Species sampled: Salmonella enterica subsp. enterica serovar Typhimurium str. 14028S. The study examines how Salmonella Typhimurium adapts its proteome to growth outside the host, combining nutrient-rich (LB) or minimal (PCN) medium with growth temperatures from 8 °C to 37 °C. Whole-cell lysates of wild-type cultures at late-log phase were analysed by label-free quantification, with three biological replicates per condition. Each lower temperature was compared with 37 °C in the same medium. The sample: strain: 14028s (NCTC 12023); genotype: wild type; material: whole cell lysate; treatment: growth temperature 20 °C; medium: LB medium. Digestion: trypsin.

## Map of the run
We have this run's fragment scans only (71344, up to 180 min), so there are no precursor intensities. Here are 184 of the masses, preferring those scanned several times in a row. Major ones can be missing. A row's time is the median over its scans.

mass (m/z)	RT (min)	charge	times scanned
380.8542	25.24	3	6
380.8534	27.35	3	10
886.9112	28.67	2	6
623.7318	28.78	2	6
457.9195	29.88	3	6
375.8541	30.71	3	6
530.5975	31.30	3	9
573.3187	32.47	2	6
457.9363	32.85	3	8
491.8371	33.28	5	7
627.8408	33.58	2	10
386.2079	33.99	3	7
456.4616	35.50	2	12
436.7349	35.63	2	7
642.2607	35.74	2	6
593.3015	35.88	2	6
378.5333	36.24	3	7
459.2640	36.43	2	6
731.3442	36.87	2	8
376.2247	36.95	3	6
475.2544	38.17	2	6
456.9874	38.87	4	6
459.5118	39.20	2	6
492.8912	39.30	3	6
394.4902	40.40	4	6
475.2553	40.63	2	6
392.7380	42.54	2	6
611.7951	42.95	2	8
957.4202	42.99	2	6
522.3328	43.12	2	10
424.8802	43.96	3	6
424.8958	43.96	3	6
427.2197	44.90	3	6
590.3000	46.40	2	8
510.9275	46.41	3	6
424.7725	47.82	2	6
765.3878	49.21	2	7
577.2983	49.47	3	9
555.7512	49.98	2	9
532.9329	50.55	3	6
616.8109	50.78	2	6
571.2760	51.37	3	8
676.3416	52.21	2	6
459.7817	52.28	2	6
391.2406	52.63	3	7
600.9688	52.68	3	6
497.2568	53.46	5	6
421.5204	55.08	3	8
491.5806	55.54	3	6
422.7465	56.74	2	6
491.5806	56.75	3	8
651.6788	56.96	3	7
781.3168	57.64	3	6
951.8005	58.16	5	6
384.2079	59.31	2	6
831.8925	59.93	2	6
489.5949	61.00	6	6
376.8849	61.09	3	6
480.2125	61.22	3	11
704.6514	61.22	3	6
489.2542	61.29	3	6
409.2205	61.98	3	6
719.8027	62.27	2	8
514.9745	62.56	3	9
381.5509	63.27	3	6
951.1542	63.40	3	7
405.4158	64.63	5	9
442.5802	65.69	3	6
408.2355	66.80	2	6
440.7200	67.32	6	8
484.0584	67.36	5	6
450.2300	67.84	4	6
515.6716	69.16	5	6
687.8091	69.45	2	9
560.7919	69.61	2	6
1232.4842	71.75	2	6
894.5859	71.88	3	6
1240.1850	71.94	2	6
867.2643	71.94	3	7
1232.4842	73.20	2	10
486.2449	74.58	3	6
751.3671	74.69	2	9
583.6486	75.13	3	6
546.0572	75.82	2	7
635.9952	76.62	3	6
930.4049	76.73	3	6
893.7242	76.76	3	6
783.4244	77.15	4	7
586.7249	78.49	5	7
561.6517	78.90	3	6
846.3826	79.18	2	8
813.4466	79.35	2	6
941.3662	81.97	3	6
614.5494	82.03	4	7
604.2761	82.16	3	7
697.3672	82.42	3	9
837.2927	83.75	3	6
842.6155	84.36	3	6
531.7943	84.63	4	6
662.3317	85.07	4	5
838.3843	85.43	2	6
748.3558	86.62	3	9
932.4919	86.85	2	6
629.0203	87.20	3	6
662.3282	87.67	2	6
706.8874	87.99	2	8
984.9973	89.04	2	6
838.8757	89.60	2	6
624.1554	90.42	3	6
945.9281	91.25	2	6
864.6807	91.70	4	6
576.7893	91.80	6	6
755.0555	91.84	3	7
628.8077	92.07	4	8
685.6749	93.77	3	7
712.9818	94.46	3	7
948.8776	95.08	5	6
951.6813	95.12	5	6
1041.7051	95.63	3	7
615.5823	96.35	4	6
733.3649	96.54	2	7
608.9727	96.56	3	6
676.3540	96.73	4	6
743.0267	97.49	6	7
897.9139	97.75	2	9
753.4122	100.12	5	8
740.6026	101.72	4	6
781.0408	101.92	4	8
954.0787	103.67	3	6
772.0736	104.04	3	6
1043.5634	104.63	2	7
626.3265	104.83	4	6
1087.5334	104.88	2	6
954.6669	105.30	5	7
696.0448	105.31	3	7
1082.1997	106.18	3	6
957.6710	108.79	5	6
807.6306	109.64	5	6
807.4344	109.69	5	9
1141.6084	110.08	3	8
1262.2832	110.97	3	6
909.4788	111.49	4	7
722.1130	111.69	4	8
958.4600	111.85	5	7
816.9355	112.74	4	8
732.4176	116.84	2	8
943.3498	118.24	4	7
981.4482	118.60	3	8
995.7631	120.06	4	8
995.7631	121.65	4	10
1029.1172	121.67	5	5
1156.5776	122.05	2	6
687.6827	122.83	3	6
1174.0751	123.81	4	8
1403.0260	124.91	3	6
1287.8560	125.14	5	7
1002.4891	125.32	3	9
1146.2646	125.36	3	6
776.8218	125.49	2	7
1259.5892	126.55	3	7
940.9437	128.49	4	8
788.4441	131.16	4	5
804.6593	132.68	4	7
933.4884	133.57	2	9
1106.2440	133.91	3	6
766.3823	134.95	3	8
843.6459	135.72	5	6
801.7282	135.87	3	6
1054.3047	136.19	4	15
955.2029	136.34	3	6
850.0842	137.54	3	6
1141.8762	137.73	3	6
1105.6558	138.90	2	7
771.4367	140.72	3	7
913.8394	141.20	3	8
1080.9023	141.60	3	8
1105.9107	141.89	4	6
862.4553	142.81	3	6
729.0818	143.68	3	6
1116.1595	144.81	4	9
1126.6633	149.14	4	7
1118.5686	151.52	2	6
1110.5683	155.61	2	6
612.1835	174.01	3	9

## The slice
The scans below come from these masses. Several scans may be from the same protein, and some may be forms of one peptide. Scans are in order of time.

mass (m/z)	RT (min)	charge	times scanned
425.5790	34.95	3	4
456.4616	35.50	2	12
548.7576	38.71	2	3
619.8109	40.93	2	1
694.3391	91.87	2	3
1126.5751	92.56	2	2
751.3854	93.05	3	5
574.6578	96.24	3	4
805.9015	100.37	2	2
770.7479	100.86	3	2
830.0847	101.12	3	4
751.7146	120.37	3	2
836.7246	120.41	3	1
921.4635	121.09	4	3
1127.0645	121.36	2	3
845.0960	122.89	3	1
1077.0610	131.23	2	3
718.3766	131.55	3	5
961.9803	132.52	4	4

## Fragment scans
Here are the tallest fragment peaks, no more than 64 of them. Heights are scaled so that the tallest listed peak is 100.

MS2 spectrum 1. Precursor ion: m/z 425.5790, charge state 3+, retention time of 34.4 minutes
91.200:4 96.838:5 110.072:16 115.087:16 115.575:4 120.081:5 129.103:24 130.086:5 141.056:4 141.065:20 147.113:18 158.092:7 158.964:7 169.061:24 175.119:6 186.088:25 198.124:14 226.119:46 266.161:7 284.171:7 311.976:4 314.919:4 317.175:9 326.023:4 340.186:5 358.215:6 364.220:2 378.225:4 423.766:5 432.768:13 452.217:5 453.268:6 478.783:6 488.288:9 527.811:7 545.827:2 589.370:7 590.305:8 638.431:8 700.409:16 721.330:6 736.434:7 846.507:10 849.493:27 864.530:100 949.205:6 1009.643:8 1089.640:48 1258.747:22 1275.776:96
Fragment annotation: 147.113 is y1 +K, 284.171 is y2 +H, 638.431 is y5 +LLK, 864.530 is y7 +PE, 432.768 is y7²⁺, 1089.640 is y9 +PQ, 186.088 is b2 +AN, 129.103 is y1-H2O, 130.086 is y1-NH3, 266.161 is y2-H2O, 198.124 is y3-NH3²⁺, 423.766 is y7-H2O²⁺, 488.288 is y8-NH3²⁺, 169.061 is b2-NH3, 158.092 is a2, 226.119 is int PQ, 340.186 is int PEL, 452.217 is int PQPE, 453.268 is int PELL, 110.072 is Imm-H
Likeliest peptide: ANPQPELLKHK, 99%

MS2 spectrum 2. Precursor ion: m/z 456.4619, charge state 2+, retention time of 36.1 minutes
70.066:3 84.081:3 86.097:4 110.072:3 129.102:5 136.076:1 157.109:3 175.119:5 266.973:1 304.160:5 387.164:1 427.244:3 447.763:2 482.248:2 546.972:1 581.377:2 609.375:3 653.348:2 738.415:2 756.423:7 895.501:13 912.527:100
Fragment annotation: none
Likeliest peptide: none found

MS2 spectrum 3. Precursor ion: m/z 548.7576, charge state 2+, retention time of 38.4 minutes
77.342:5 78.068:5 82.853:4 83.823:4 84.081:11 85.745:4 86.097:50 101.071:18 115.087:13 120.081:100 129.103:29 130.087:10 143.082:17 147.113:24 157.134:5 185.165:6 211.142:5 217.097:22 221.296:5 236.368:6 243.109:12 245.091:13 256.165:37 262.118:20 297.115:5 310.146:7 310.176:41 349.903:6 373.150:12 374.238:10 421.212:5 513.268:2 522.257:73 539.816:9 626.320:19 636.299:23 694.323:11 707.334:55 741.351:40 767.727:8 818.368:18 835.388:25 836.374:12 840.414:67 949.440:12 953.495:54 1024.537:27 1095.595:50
Fragment annotation: 147.113 is y1 +K, 310.176 is y2 +Y, 522.257 is y4 +PD, 636.299 is y5 +N, 707.334 is y6 +A, 835.388 is y7 +Q, 949.440 is y8 +N, 262.118 is b2 +FN, 129.103 is y1-H2O, 130.087 is y1-NH3, 818.368 is y7-NH3, 245.091 is b2-NH3, 373.150 is b3-NH3, 243.109 is int NQ, 84.081 is Imm-K-NH3, 101.071 is Imm-Q, 120.081 is Imm-F
Likeliest peptide: FNQANPDYK, 99%
Another precursor seems to contribute: AALVDHDNIK/2 at m/z 548.29, with 143.082 is b2, 256.165 is b3, 374.238 is y3, 741.351 is y6, 1024.537 is y9

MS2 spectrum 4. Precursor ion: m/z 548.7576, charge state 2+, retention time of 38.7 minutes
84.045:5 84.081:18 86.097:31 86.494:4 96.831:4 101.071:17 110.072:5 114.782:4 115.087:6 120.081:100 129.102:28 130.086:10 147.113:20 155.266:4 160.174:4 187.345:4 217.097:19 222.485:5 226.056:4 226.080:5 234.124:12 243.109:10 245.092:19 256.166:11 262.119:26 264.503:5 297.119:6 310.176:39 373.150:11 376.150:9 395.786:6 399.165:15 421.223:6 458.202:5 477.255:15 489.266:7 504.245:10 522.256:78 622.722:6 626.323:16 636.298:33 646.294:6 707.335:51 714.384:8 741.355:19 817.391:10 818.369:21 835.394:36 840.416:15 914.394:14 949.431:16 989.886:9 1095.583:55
The same precursor as scan 3 and at about the same time. The peaks in common include that scan's b2, y1, y2, y4, y5, y6, y7 and y8.
Fragment annotation: 147.113 is y1 +K, 310.176 is y2 +Y, 522.256 is y4 +PD, 636.298 is y5 +N, 707.335 is y6 +A, 835.394 is y7 +Q, 949.431 is y8 +N, 262.119 is b2 +FN, 129.102 is y1-H2O, 130.086 is y1-NH3, 504.245 is y4-H2O, 817.391 is y7-H2O, 818.369 is y7-NH3, 245.092 is b2-NH3, 373.150 is b3-NH3, 234.124 is a2, 243.109 is int NQ, 376.150 is int PDY, 84.045 is Imm-Q-NH3, 84.081 is Imm-K-NH3, 101.071 is Imm-Q, 120.081 is Imm-F
Likeliest peptide: FNQANPDYK, 99%
Another precursor seems to contribute: AALVDHDNIK/2 at m/z 548.29, with 256.166 is b3, 489.266 is y4, 626.323 is y5, 741.355 is y6, 840.416 is y7

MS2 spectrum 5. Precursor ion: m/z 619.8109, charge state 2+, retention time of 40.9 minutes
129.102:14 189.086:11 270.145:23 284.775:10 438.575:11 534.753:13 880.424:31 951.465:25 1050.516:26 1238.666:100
Fragment annotation: 880.424 is y8, 951.465 is y9 +A, 1050.516 is y10 +V, 189.086 is b2 +ST, 129.102 is y1-H2O, 270.145 is b3-H2O
Likeliest peptide: STVASSTTEDLK, 90%

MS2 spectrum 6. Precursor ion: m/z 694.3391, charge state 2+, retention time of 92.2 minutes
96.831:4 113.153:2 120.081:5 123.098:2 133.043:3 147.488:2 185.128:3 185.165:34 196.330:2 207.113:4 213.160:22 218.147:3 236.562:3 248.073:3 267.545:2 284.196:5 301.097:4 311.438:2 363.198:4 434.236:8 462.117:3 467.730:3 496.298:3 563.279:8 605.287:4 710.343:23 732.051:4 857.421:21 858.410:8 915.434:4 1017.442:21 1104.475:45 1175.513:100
Fragment annotation: 363.198 is y3 +STR, 434.236 is y4 +A, 563.279 is y5 +E, 710.343 is y6 +F, 857.421 is y7 +F, 1017.442 is y8 +C(cam), 1104.475 is y9 +S, 1175.513 is y10 +A, 213.160 is b2 +VI, 284.196 is b3 +A, 185.165 is a2, 185.128 is int IA, 120.081 is Imm-F, 133.043 is Imm-C(cam)
Likeliest peptide: VIASC(cam)FFEASTR, 99%

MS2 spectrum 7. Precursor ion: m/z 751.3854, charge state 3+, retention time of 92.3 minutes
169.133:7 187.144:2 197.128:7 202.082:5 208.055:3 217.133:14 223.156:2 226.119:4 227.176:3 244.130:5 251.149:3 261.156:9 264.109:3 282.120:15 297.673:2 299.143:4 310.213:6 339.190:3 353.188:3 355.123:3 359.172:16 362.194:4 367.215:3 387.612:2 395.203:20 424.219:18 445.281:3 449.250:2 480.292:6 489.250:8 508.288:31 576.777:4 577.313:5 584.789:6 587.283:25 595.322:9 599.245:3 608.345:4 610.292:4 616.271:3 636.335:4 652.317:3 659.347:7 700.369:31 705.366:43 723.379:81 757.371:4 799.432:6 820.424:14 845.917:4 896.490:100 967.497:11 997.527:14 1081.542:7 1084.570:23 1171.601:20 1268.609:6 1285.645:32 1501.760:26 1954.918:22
Fragment annotation: 261.156 is y2 +NK, 424.219 is y3 +Y, 587.283 is y4 +Y, 700.369 is y5 +L, 799.432 is y6 +V, 896.490 is y7 +P, 997.527 is y8 +T, 1084.570 is y9 +S, 1171.601 is y10 +S, 1285.645 is y11 +N, 282.120 is b3 +SGH, 395.203 is b4 +L, 508.288 is b5 +L, 595.322 is b6 +S, 723.379 is b7 +Q, 362.194 is b7²⁺, 820.424 is b8 +P, 967.497 is b9 +F, 1081.542 is b10 +N, 584.789 is b11²⁺ +S, 244.130 is y2-NH3, 1268.609 is y11-NH3, 264.109 is b3-H2O, 577.313 is b6-H2O, 705.366 is b7-H2O, 353.188 is b7-H2O²⁺, 480.292 is a5, 169.133 is int PV-CO, 197.128 is int PV, 202.082 is int NS, 223.156 is int HL-CO, 226.119 is int QP, 227.176 is int LL, 251.149 is int HL, 310.213 is int PVL, 359.172 is int PFN
Likeliest peptide: SGHLLSQPFNSSTPVLYYNK, 99%

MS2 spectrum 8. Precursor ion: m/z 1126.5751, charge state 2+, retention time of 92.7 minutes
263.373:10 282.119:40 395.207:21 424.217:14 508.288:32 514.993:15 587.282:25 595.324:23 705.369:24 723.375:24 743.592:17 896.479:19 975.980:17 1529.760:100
Same neutral mass as scan 7, in a different charge state and at about the same time. Shared peaks include that scan's b3, b4, b5, b6, b7, y3, y4 and y7.
Fragment annotation: 424.217 is y3 +YNK, 587.282 is y4 +Y, 896.479 is y7 +PVL, 1529.760 is y13, 282.119 is b3 +SGH, 395.207 is b4 +L, 508.288 is b5 +L, 595.324 is b6 +S, 723.375 is b7 +Q, 705.369 is b7-H2O
Likeliest peptide: SGHLLSQPFNSSTPVLYYNK, 90%

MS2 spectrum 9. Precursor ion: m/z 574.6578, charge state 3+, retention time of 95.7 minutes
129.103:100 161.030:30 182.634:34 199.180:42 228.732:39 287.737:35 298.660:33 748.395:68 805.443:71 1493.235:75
Fragment annotation: 748.395 is y13²⁺
Likeliest peptide: KPASVIIM(ox)DEHPIVR picked at isotope +1, 40%

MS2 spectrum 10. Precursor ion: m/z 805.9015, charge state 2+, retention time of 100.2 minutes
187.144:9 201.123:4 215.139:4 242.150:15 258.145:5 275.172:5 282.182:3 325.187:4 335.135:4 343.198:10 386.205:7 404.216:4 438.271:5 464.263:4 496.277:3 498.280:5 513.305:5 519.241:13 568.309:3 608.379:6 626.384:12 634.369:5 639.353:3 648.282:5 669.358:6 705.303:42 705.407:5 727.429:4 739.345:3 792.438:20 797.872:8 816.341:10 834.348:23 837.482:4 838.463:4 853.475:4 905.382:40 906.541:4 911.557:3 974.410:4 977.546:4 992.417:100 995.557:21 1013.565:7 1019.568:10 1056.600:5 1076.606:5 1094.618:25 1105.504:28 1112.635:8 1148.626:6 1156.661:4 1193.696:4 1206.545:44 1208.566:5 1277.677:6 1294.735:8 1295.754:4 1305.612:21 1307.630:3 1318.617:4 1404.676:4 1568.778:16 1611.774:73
Fragment annotation: 464.263 is y4, 634.369 is y6 +GI, 705.407 is y7 +A, 792.438 is y8 +S, 1019.568 is y10 +NL, 335.135 is b3 +GNY
Likeliest peptide: GNYEQNLSAGIAAFR, 90%
Another precursor seems to contribute: LQTLGLTQGTVVTISAEGEDEQK/3 at m/z 806.42, with 242.150 is b2, 275.172 is y2, 343.198 is b3, 404.216 is y3, 513.305 is b5, 519.241 is y4, 648.282 is y5, 705.303 is y6, 834.348 is y7, 905.382 is y8, 992.417 is y9, 1013.565 is b10, 1105.504 is y10, 1112.635 is b11, 1206.545 is y11, 1305.612 is y12

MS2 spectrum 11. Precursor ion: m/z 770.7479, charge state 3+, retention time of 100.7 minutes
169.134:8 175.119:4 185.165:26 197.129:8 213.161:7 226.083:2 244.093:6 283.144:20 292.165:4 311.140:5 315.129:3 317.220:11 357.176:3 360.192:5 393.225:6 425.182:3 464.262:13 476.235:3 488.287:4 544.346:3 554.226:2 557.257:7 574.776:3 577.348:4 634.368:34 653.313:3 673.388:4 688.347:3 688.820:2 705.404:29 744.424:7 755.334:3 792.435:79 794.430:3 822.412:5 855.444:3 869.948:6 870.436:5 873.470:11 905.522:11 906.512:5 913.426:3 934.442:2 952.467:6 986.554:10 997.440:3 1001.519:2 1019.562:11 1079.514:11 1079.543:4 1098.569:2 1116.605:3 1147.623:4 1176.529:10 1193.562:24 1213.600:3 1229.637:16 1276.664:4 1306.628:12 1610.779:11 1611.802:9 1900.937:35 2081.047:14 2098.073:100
Relative to scan 10, this peptide measures about 699.43 Da heavier. Shared peaks include scan 10's y4, y6, y7, y8 and y10.
Fragment annotation: 175.119 is y1 +R, 393.225 is y3 +AF, 464.262 is y4 +A, 577.348 is y5 +I, 634.368 is y6 +G, 705.404 is y7 +A, 792.435 is y8 +S, 905.522 is y9 +L, 1019.562 is y10 +N, 1147.623 is y11 +Q, 1276.664 is y12 +E, 1610.779 is y15 +GNY, 869.948 is y16²⁺ +K, 2098.073 is y19 +PVY, 213.161 is b2 +IV, 2081.047 is y19-NH3, 185.165 is a2, 169.134 is int VP-CO, 197.129 is int VP, 292.165 is int YK, 360.192 is int PVY, 488.287 is int PVYK
Likeliest peptide: IVPVYKGNYEQNLSAGIAAFR, 99%
Another precursor seems to contribute: YFNELEAENIKGL/2 at m/z 770.39, with 311.140 is b2, 317.220 is y3, 425.182 is b3, 544.346 is y5, 554.226 is b4, 673.388 is y6, 744.424 is y7, 873.470 is y8, 986.554 is y9, 1229.637 is y11

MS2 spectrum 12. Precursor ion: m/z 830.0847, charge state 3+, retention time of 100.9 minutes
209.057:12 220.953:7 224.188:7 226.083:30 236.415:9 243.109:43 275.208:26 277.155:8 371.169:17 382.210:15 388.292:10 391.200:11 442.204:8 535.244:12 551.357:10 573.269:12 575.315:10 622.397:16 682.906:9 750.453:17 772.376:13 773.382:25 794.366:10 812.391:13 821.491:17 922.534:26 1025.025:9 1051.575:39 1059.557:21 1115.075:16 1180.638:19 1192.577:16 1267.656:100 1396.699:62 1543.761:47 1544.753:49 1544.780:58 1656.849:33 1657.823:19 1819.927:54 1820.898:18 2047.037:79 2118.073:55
Fragment annotation: 275.208 is y2 +KK, 388.292 is y3 +I, 551.357 is y4 +Y, 622.397 is y5 +A, 750.453 is y6 +Q, 821.491 is y7 +A, 922.534 is y8 +T, 1051.575 is y9 +E, 1180.638 is y10 +E, 1267.656 is y11 +S, 1396.699 is y12 +E, 1543.761 is y13 +F, 772.376 is y13²⁺, 1656.849 is y14 +L, 1819.927 is y15 +Y, 2047.037 is y18 +GGI, 2118.073 is y19 +A, 1059.557 is y19²⁺, 243.109 is b2 +NQ, 371.169 is b3 +Q, 442.204 is b4 +A, 1115.075 is y20-NH3²⁺, 226.083 is b2-NH3, 277.155 is int IY, 391.200 is int GGIY, 1544.753 is y13 M+1
Likeliest peptide: NQQAGGIYLFESEETAQAYIKK, 99%

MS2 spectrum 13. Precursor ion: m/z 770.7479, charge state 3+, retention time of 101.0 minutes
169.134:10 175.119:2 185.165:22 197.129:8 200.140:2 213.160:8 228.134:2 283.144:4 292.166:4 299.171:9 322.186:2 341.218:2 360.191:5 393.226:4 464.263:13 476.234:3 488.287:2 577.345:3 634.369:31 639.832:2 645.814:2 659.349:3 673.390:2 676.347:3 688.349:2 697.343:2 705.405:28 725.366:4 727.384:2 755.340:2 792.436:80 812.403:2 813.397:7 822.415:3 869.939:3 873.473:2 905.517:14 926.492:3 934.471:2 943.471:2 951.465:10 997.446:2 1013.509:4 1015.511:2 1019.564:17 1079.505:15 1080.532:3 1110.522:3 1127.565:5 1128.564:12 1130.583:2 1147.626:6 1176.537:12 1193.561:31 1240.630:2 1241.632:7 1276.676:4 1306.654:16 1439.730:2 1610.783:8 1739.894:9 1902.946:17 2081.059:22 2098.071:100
Same precursor as scan 11 and at about the same time. Shared peaks include scan 11's y8, y9, y10, y11, y12, y15, y16²⁺ and y19.
Fragment annotation: 175.119 is y1 +R, 322.186 is y2 +F, 393.226 is y3 +A, 464.263 is y4 +A, 577.345 is y5 +I, 634.369 is y6 +G, 705.405 is y7 +A, 792.436 is y8 +S, 905.517 is y9 +L, 1019.564 is y10 +N, 1147.626 is y11 +Q, 1276.676 is y12 +E, 1439.730 is y13 +Y, 1610.783 is y15 +GN, 869.939 is y16²⁺ +K, 2098.071 is y19 +PVY, 213.160 is b2 +IV, 1130.583 is y11-NH3, 2081.059 is y19-NH3, 185.165 is a2, 169.134 is int VP-CO, 197.129 is int VP, 200.140 is int NL-CO, 228.134 is int NL, 292.166 is int YK, 360.191 is int PVY, 488.287 is int PVYK, 659.349 is int PVYKGN
Likeliest peptide: IVPVYKGNYEQNLSAGIAAFR, 99%

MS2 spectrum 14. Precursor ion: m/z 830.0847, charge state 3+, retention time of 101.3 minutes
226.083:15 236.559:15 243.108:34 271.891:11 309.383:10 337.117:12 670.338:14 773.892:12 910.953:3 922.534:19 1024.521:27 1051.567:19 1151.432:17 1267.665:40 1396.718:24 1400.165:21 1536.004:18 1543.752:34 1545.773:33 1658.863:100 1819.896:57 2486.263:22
The same precursor as scan 12 and at about the same time. Recurring here: scan 12's b2, y8, y9, y11, y12, y13 and y15.
Fragment annotation: 922.534 is y8, 1051.567 is y9 +E, 1267.665 is y11 +SE, 1396.718 is y12 +E, 1543.752 is y13 +F, 1819.896 is y15 +YL, 243.108 is b2 +NQ, 226.083 is b2-NH3
Likeliest peptide: NQQAGGIYLFESEETAQAYIKK, 90%

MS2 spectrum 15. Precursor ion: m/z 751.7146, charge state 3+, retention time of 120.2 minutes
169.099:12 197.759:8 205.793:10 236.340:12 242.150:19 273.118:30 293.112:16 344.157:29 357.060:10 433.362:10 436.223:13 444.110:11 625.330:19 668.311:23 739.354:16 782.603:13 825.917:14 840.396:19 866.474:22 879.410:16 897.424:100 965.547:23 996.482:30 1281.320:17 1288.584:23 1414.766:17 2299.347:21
Fragment annotation: 436.223 is y4, 668.311 is y6 +TM, 739.354 is y7 +A, 840.396 is y8 +T, 897.424 is y9 +G, 996.482 is y10 +V, 1288.584 is y12 +YE, 273.118 is b3 +TGN, 344.157 is b4 +A, 625.330 is b7 +PAI, 866.474 is b9 +LQ, 965.547 is b10 +V, 879.410 is y9-H2O, 169.099 is int AP, 242.150 is int LQ, 293.112 is int YE
Likeliest peptide: TGNAPAILQVYEVGTATMMASK, 99%

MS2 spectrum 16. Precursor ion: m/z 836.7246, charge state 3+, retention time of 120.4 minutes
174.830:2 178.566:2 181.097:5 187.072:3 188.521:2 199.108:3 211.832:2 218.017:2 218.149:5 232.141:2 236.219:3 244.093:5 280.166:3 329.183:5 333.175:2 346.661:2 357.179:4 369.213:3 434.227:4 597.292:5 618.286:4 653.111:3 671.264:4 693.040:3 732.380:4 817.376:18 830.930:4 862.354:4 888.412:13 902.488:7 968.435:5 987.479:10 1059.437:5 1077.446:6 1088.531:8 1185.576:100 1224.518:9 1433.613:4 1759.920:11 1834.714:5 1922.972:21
Fragment annotation: 218.149 is y2 +AK, 333.175 is y3 +D, 434.227 is y4 +T, 597.292 is y5 +Y, 817.376 is y7 +GY, 888.412 is y8 +A, 987.479 is y9 +V, 1088.531 is y10 +T, 1185.576 is y11 +P, 187.072 is b2 +DA, 244.093 is b3 +G, 357.179 is b4 +I, 618.286 is b6 +NF, 862.354 is b8 +DE, 1077.446 is b10 +SQ, 1224.518 is b11 +F, 1059.437 is b10-H2O, 329.183 is a4, 181.097 is int PT-H2O, 199.108 is int PT, 369.213 is int PTVA
Likeliest peptide: DAGINFDESQFVPTVAGYYTDAK, 99%

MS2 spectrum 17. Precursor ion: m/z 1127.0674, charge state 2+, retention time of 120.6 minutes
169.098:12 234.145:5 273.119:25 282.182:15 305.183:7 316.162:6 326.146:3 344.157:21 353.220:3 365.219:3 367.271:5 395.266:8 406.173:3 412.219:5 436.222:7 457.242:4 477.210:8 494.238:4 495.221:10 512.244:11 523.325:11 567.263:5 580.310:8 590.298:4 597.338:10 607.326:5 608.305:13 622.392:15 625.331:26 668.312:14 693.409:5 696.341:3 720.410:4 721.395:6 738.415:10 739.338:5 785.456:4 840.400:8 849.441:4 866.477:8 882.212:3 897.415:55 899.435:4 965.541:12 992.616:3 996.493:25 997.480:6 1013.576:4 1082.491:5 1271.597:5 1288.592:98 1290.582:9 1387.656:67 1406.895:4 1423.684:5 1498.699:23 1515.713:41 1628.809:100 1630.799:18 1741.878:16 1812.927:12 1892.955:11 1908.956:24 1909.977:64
The same neutral mass as scan 15, at another charge and at about the same time. The peaks in common include scan 15's b10, y4, y6, y7, y8, y9, y10 and y12.
Fragment annotation: 234.145 is y2 +SK, 305.183 is y3 +A, 436.222 is y4 +M, 567.263 is y5 +M, 668.312 is y6 +T, 739.338 is y7 +A, 840.400 is y8 +T, 897.415 is y9 +G, 996.493 is y10 +V, 1288.592 is y12 +YE, 1387.656 is y13 +V, 1515.713 is y14 +Q, 1628.809 is y15 +L, 1741.878 is y16 +I, 1812.927 is y17 +A, 1909.977 is y18 +P, 273.119 is b3 +TGN, 344.157 is b4 +A, 512.244 is b6 +PA, 625.331 is b7 +I, 738.415 is b8 +L, 866.477 is b9 +Q, 965.541 is b10 +V, 1498.699 is y14-NH3, 1892.955 is y18-NH3, 326.146 is b4-H2O, 494.238 is b6-H2O, 495.221 is b6-NH3, 607.326 is b7-H2O, 608.305 is b7-NH3, 720.410 is b8-H2O, 721.395 is b8-NH3, 849.441 is b9-NH3, 316.162 is a4, 597.338 is a7, 169.098 is int AP, 282.182 is int PAI, 353.220 is int APAI, 395.266 is int PAIL, 523.325 is int PAILQ, 622.392 is int PAILQV
Likeliest peptide: TGNAPAILQVYEVGTATMMASK, 99%

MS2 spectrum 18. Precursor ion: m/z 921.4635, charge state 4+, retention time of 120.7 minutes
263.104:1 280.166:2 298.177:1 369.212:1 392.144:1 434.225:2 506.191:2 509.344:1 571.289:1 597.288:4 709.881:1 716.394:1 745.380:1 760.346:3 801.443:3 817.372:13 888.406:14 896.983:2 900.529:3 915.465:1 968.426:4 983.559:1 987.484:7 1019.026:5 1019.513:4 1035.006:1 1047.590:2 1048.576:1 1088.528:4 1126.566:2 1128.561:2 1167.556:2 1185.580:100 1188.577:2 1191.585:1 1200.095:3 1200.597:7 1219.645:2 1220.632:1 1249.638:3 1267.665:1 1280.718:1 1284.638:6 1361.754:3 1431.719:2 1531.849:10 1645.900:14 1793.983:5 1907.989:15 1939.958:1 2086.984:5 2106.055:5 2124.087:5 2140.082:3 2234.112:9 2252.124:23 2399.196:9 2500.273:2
Against scan 16, this peptide measures about 1174.67 Da heavier. The peaks in common include that scan's y4, y5, y7, y8, y9, y10 and y11. Moved by the same mass: that scan's b2 to 1361.754 (b12 here), b4 to 1531.849 (b14 here), b10 to 2252.124 (b20 here), b11 to 2399.196 (b21 here).
Fragment annotation: 434.225 is y4, 597.288 is y5 +Y, 760.346 is y6 +Y, 817.372 is y7 +G, 888.406 is y8 +A, 987.484 is y9 +V, 1088.528 is y10 +T, 1185.580 is y11 +P, 1284.638 is y12 +V, 1431.719 is y13 +F, 509.344 is b5, 801.443 is b7 +YE, 900.529 is b8 +V, 1047.590 is b9 +F, 1361.754 is b12 +KDA, 709.881 is b13²⁺ +G, 1531.849 is b14 +I, 1645.900 is b15 +N, 896.983 is b16²⁺ +F, 1907.989 is b17 +D, 1019.026 is b18²⁺ +E, 2124.087 is b19 +S, 2252.124 is b20 +Q, 1126.566 is b20²⁺, 2399.196 is b21 +F, 1200.095 is b21²⁺, 1249.638 is b22²⁺ +V, 1167.556 is y11-H2O, 2106.055 is b19-H2O, 2234.112 is b20-H2O, 1191.585 is b21-NH3²⁺, 263.104 is int FD, 280.166 is int VPT-H2O, 298.177 is int VPT, 369.212 is int PTVA, 392.144 is int FDE, 506.191 is int NFDE, 1200.597 is b21²⁺ M+1
Likeliest peptide: AIKPVYEVFKDAGINFDESQFVPTVAGYYTDAK, 99%

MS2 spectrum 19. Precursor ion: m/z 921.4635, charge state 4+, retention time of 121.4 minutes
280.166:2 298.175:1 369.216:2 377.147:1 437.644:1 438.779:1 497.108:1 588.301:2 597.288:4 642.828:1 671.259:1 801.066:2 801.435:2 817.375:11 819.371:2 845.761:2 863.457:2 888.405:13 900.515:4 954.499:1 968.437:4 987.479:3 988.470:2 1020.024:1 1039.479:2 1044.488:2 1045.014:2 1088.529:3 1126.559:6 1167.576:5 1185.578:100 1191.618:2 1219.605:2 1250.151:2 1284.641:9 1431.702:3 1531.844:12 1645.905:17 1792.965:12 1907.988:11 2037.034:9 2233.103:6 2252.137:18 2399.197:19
Same precursor as scan 18. The peaks in common include that scan's y5, y7, y8, y9, y10, y11, y12 and y13.
Fragment annotation: 597.288 is y5, 817.375 is y7 +GY, 888.405 is y8 +A, 987.479 is y9 +V, 1088.529 is y10 +T, 1185.578 is y11 +P, 1284.641 is y12 +V, 642.828 is y12²⁺, 1431.702 is y13 +F, 900.515 is b8, 1531.844 is b14, 1645.905 is b15 +N, 1792.965 is b16 +F, 1907.988 is b17 +D, 954.499 is b17²⁺, 2037.034 is b18 +E, 2252.137 is b20 +SQ, 1126.559 is b20²⁺, 2399.197 is b21 +F, 1167.576 is y11-H2O, 280.166 is int VPT-H2O, 298.175 is int VPT, 369.216 is int PTVA, 377.147 is int NFD, 588.301 is int PVYEV
Likeliest peptide: AIKPVYEVFKDAGINFDESQFVPTVAGYYTDAK, 90%

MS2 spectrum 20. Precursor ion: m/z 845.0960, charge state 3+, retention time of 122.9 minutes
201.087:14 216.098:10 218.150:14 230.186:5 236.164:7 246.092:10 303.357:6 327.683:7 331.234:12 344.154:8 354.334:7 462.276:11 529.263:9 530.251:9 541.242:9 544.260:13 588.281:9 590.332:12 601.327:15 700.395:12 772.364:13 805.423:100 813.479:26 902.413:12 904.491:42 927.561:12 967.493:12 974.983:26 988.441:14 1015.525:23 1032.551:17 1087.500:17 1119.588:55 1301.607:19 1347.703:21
Fragment annotation: 218.150 is y2 +AK, 331.234 is y3 +L, 462.276 is y4 +M, 590.332 is y5 +Q, 805.423 is y7 +SQ, 904.491 is y8 +V, 1032.551 is y9 +Q, 1119.588 is y10 +S, 1347.703 is y12 +DL, 201.087 is b2 +EA, 772.364 is b8, 988.441 is b10 +SE, 1087.500 is b11 +V, 1301.607 is b13 +VD, 1015.525 is y9-NH3, 541.242 is b5-H2O, 216.098 is int SQ, 246.092 is int NM, 344.154 is int SQQ
Likeliest peptide: EAINMGGVSEVVDLSQVSQQMLAK, 99%

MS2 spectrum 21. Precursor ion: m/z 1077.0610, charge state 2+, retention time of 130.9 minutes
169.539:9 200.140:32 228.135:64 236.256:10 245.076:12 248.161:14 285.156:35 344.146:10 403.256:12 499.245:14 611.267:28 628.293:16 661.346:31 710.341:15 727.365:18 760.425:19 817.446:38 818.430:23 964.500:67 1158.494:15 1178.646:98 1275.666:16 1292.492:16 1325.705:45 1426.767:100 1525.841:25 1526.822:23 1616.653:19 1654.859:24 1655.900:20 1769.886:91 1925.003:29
Fragment annotation: 248.161 is y2 +TK, 661.346 is y6, 760.425 is y7 +V, 817.446 is y8 +G, 964.500 is y9 +F, 1178.646 is y11 +TL, 1325.705 is y12 +F, 1426.767 is y13 +T, 1525.841 is y14 +V, 1654.859 is y15 +E, 1769.886 is y16 +D, 228.135 is b2 +NL, 285.156 is b3 +G, 499.245 is b5 +VD, 628.293 is b6 +E, 727.365 is b7 +V, 611.267 is b6-NH3, 710.341 is b7-NH3, 200.140 is a2, 245.076 is int DE, 344.146 is int VDE
Likeliest peptide: NLGVDEVTFTLFGVNDALTK, 99%

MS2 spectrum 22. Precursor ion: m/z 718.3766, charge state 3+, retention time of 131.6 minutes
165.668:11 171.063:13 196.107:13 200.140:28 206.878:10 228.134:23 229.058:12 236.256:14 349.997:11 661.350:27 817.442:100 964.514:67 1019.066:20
Same neutral mass as scan 21, at another charge. Recurring here: scan 21's b2, y6, y8 and y9.
Fragment annotation: 661.350 is y6, 817.442 is y8 +GV, 964.514 is y9 +F, 228.134 is b2 +NL, 200.140 is a2
Likeliest peptide: NLGVDEVTFTLFGVNDALTK, 60%

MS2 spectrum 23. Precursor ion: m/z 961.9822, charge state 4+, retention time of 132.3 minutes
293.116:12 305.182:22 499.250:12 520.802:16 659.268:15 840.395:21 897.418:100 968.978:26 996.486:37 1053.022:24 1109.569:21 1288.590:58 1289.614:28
Compared with scan 15, this peptide measures about 1591.78 Da heavier. The peaks in common include scan 15's y8, y9, y10 and y12.
Fragment annotation: 305.182 is y3 +ASK, 840.395 is y8, 897.418 is y9 +G, 996.486 is y10 +V, 1288.590 is y12 +YE, 1289.614 is b13, 293.116 is int YE
Likeliest peptide: GNYEQNLSAGIAAFRTGNAPAILQVYEVGTATMMASK, 60%

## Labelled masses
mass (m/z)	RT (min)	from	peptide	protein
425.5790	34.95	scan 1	ANPQPELLKHK	pyrB
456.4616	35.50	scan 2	unknown	-
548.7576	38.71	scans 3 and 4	FNQANPDYK	ugpB
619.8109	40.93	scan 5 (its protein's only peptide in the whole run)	STVASSTTEDLK	fliD (rests on one peptide)
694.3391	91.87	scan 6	VIASC(cam)FFEASTR	pyrB
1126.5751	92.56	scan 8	SGHLLSQPFNSSTPVLYYNK	ugpB
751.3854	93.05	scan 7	SGHLLSQPFNSSTPVLYYNK	ugpB
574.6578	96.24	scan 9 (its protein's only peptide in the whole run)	KPASVIIM(ox)DEHPIVR picked at isotope +1 (only a guess)	fimZ, if the peptide is right (rests on one peptide)
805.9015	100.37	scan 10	GNYEQNLSAGIAAFR	ugpB
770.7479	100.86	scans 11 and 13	IVPVYKGNYEQNLSAGIAAFR	ugpB
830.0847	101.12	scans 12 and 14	NQQAGGIYLFESEETAQAYIKK	Monooxygenase (A0A0F6B7Q8)
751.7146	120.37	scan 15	TGNAPAILQVYEVGTATMMASK	ugpB
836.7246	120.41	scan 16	DAGINFDESQFVPTVAGYYTDAK	ugpB
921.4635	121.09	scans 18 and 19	AIKPVYEVFKDAGINFDESQFVPTVAGYYTDAK	ugpB
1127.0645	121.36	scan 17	TGNAPAILQVYEVGTATMMASK	ugpB
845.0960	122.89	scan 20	EAINMGGVSEVVDLSQVSQQMLAK	cheB
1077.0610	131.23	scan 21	NLGVDEVTFTLFGVNDALTK	Monooxygenase (A0A0F6B7Q8)
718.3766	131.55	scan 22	NLGVDEVTFTLFGVNDALTK (uncertain)	Monooxygenase (A0A0F6B7Q8), if the peptide is right
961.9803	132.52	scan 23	GNYEQNLSAGIAAFRTGNAPAILQVYEVGTATMMASK (uncertain)	ugpB, if the peptide is right

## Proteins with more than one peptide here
- Scans 1 and 6: 2 peptides of Aspartate carbamoyltransferase catalytic subunit (pyrB, P0A1Z4). These scans cover residues 33-55 of its 311 residues.
- Scans 3, 4, 7, 8, 10, 11, 13, 15, 16, 17, 18 and 19: 7 peptides of sn-glycerol-3-phosphate-binding periplasmic protein UgpB (ugpB, Q7CPK0). These scans cover residues 48-152 of its 438 residues. Scan 23 may belong here too.
- Scans 12, 14 and 21: 2 peptides of Monooxygenase (STM14_4166, A0A0F6B7Q8). These scans cover residues 48-69 and 76-95 of its 103 residues. Scan 22 may belong here too.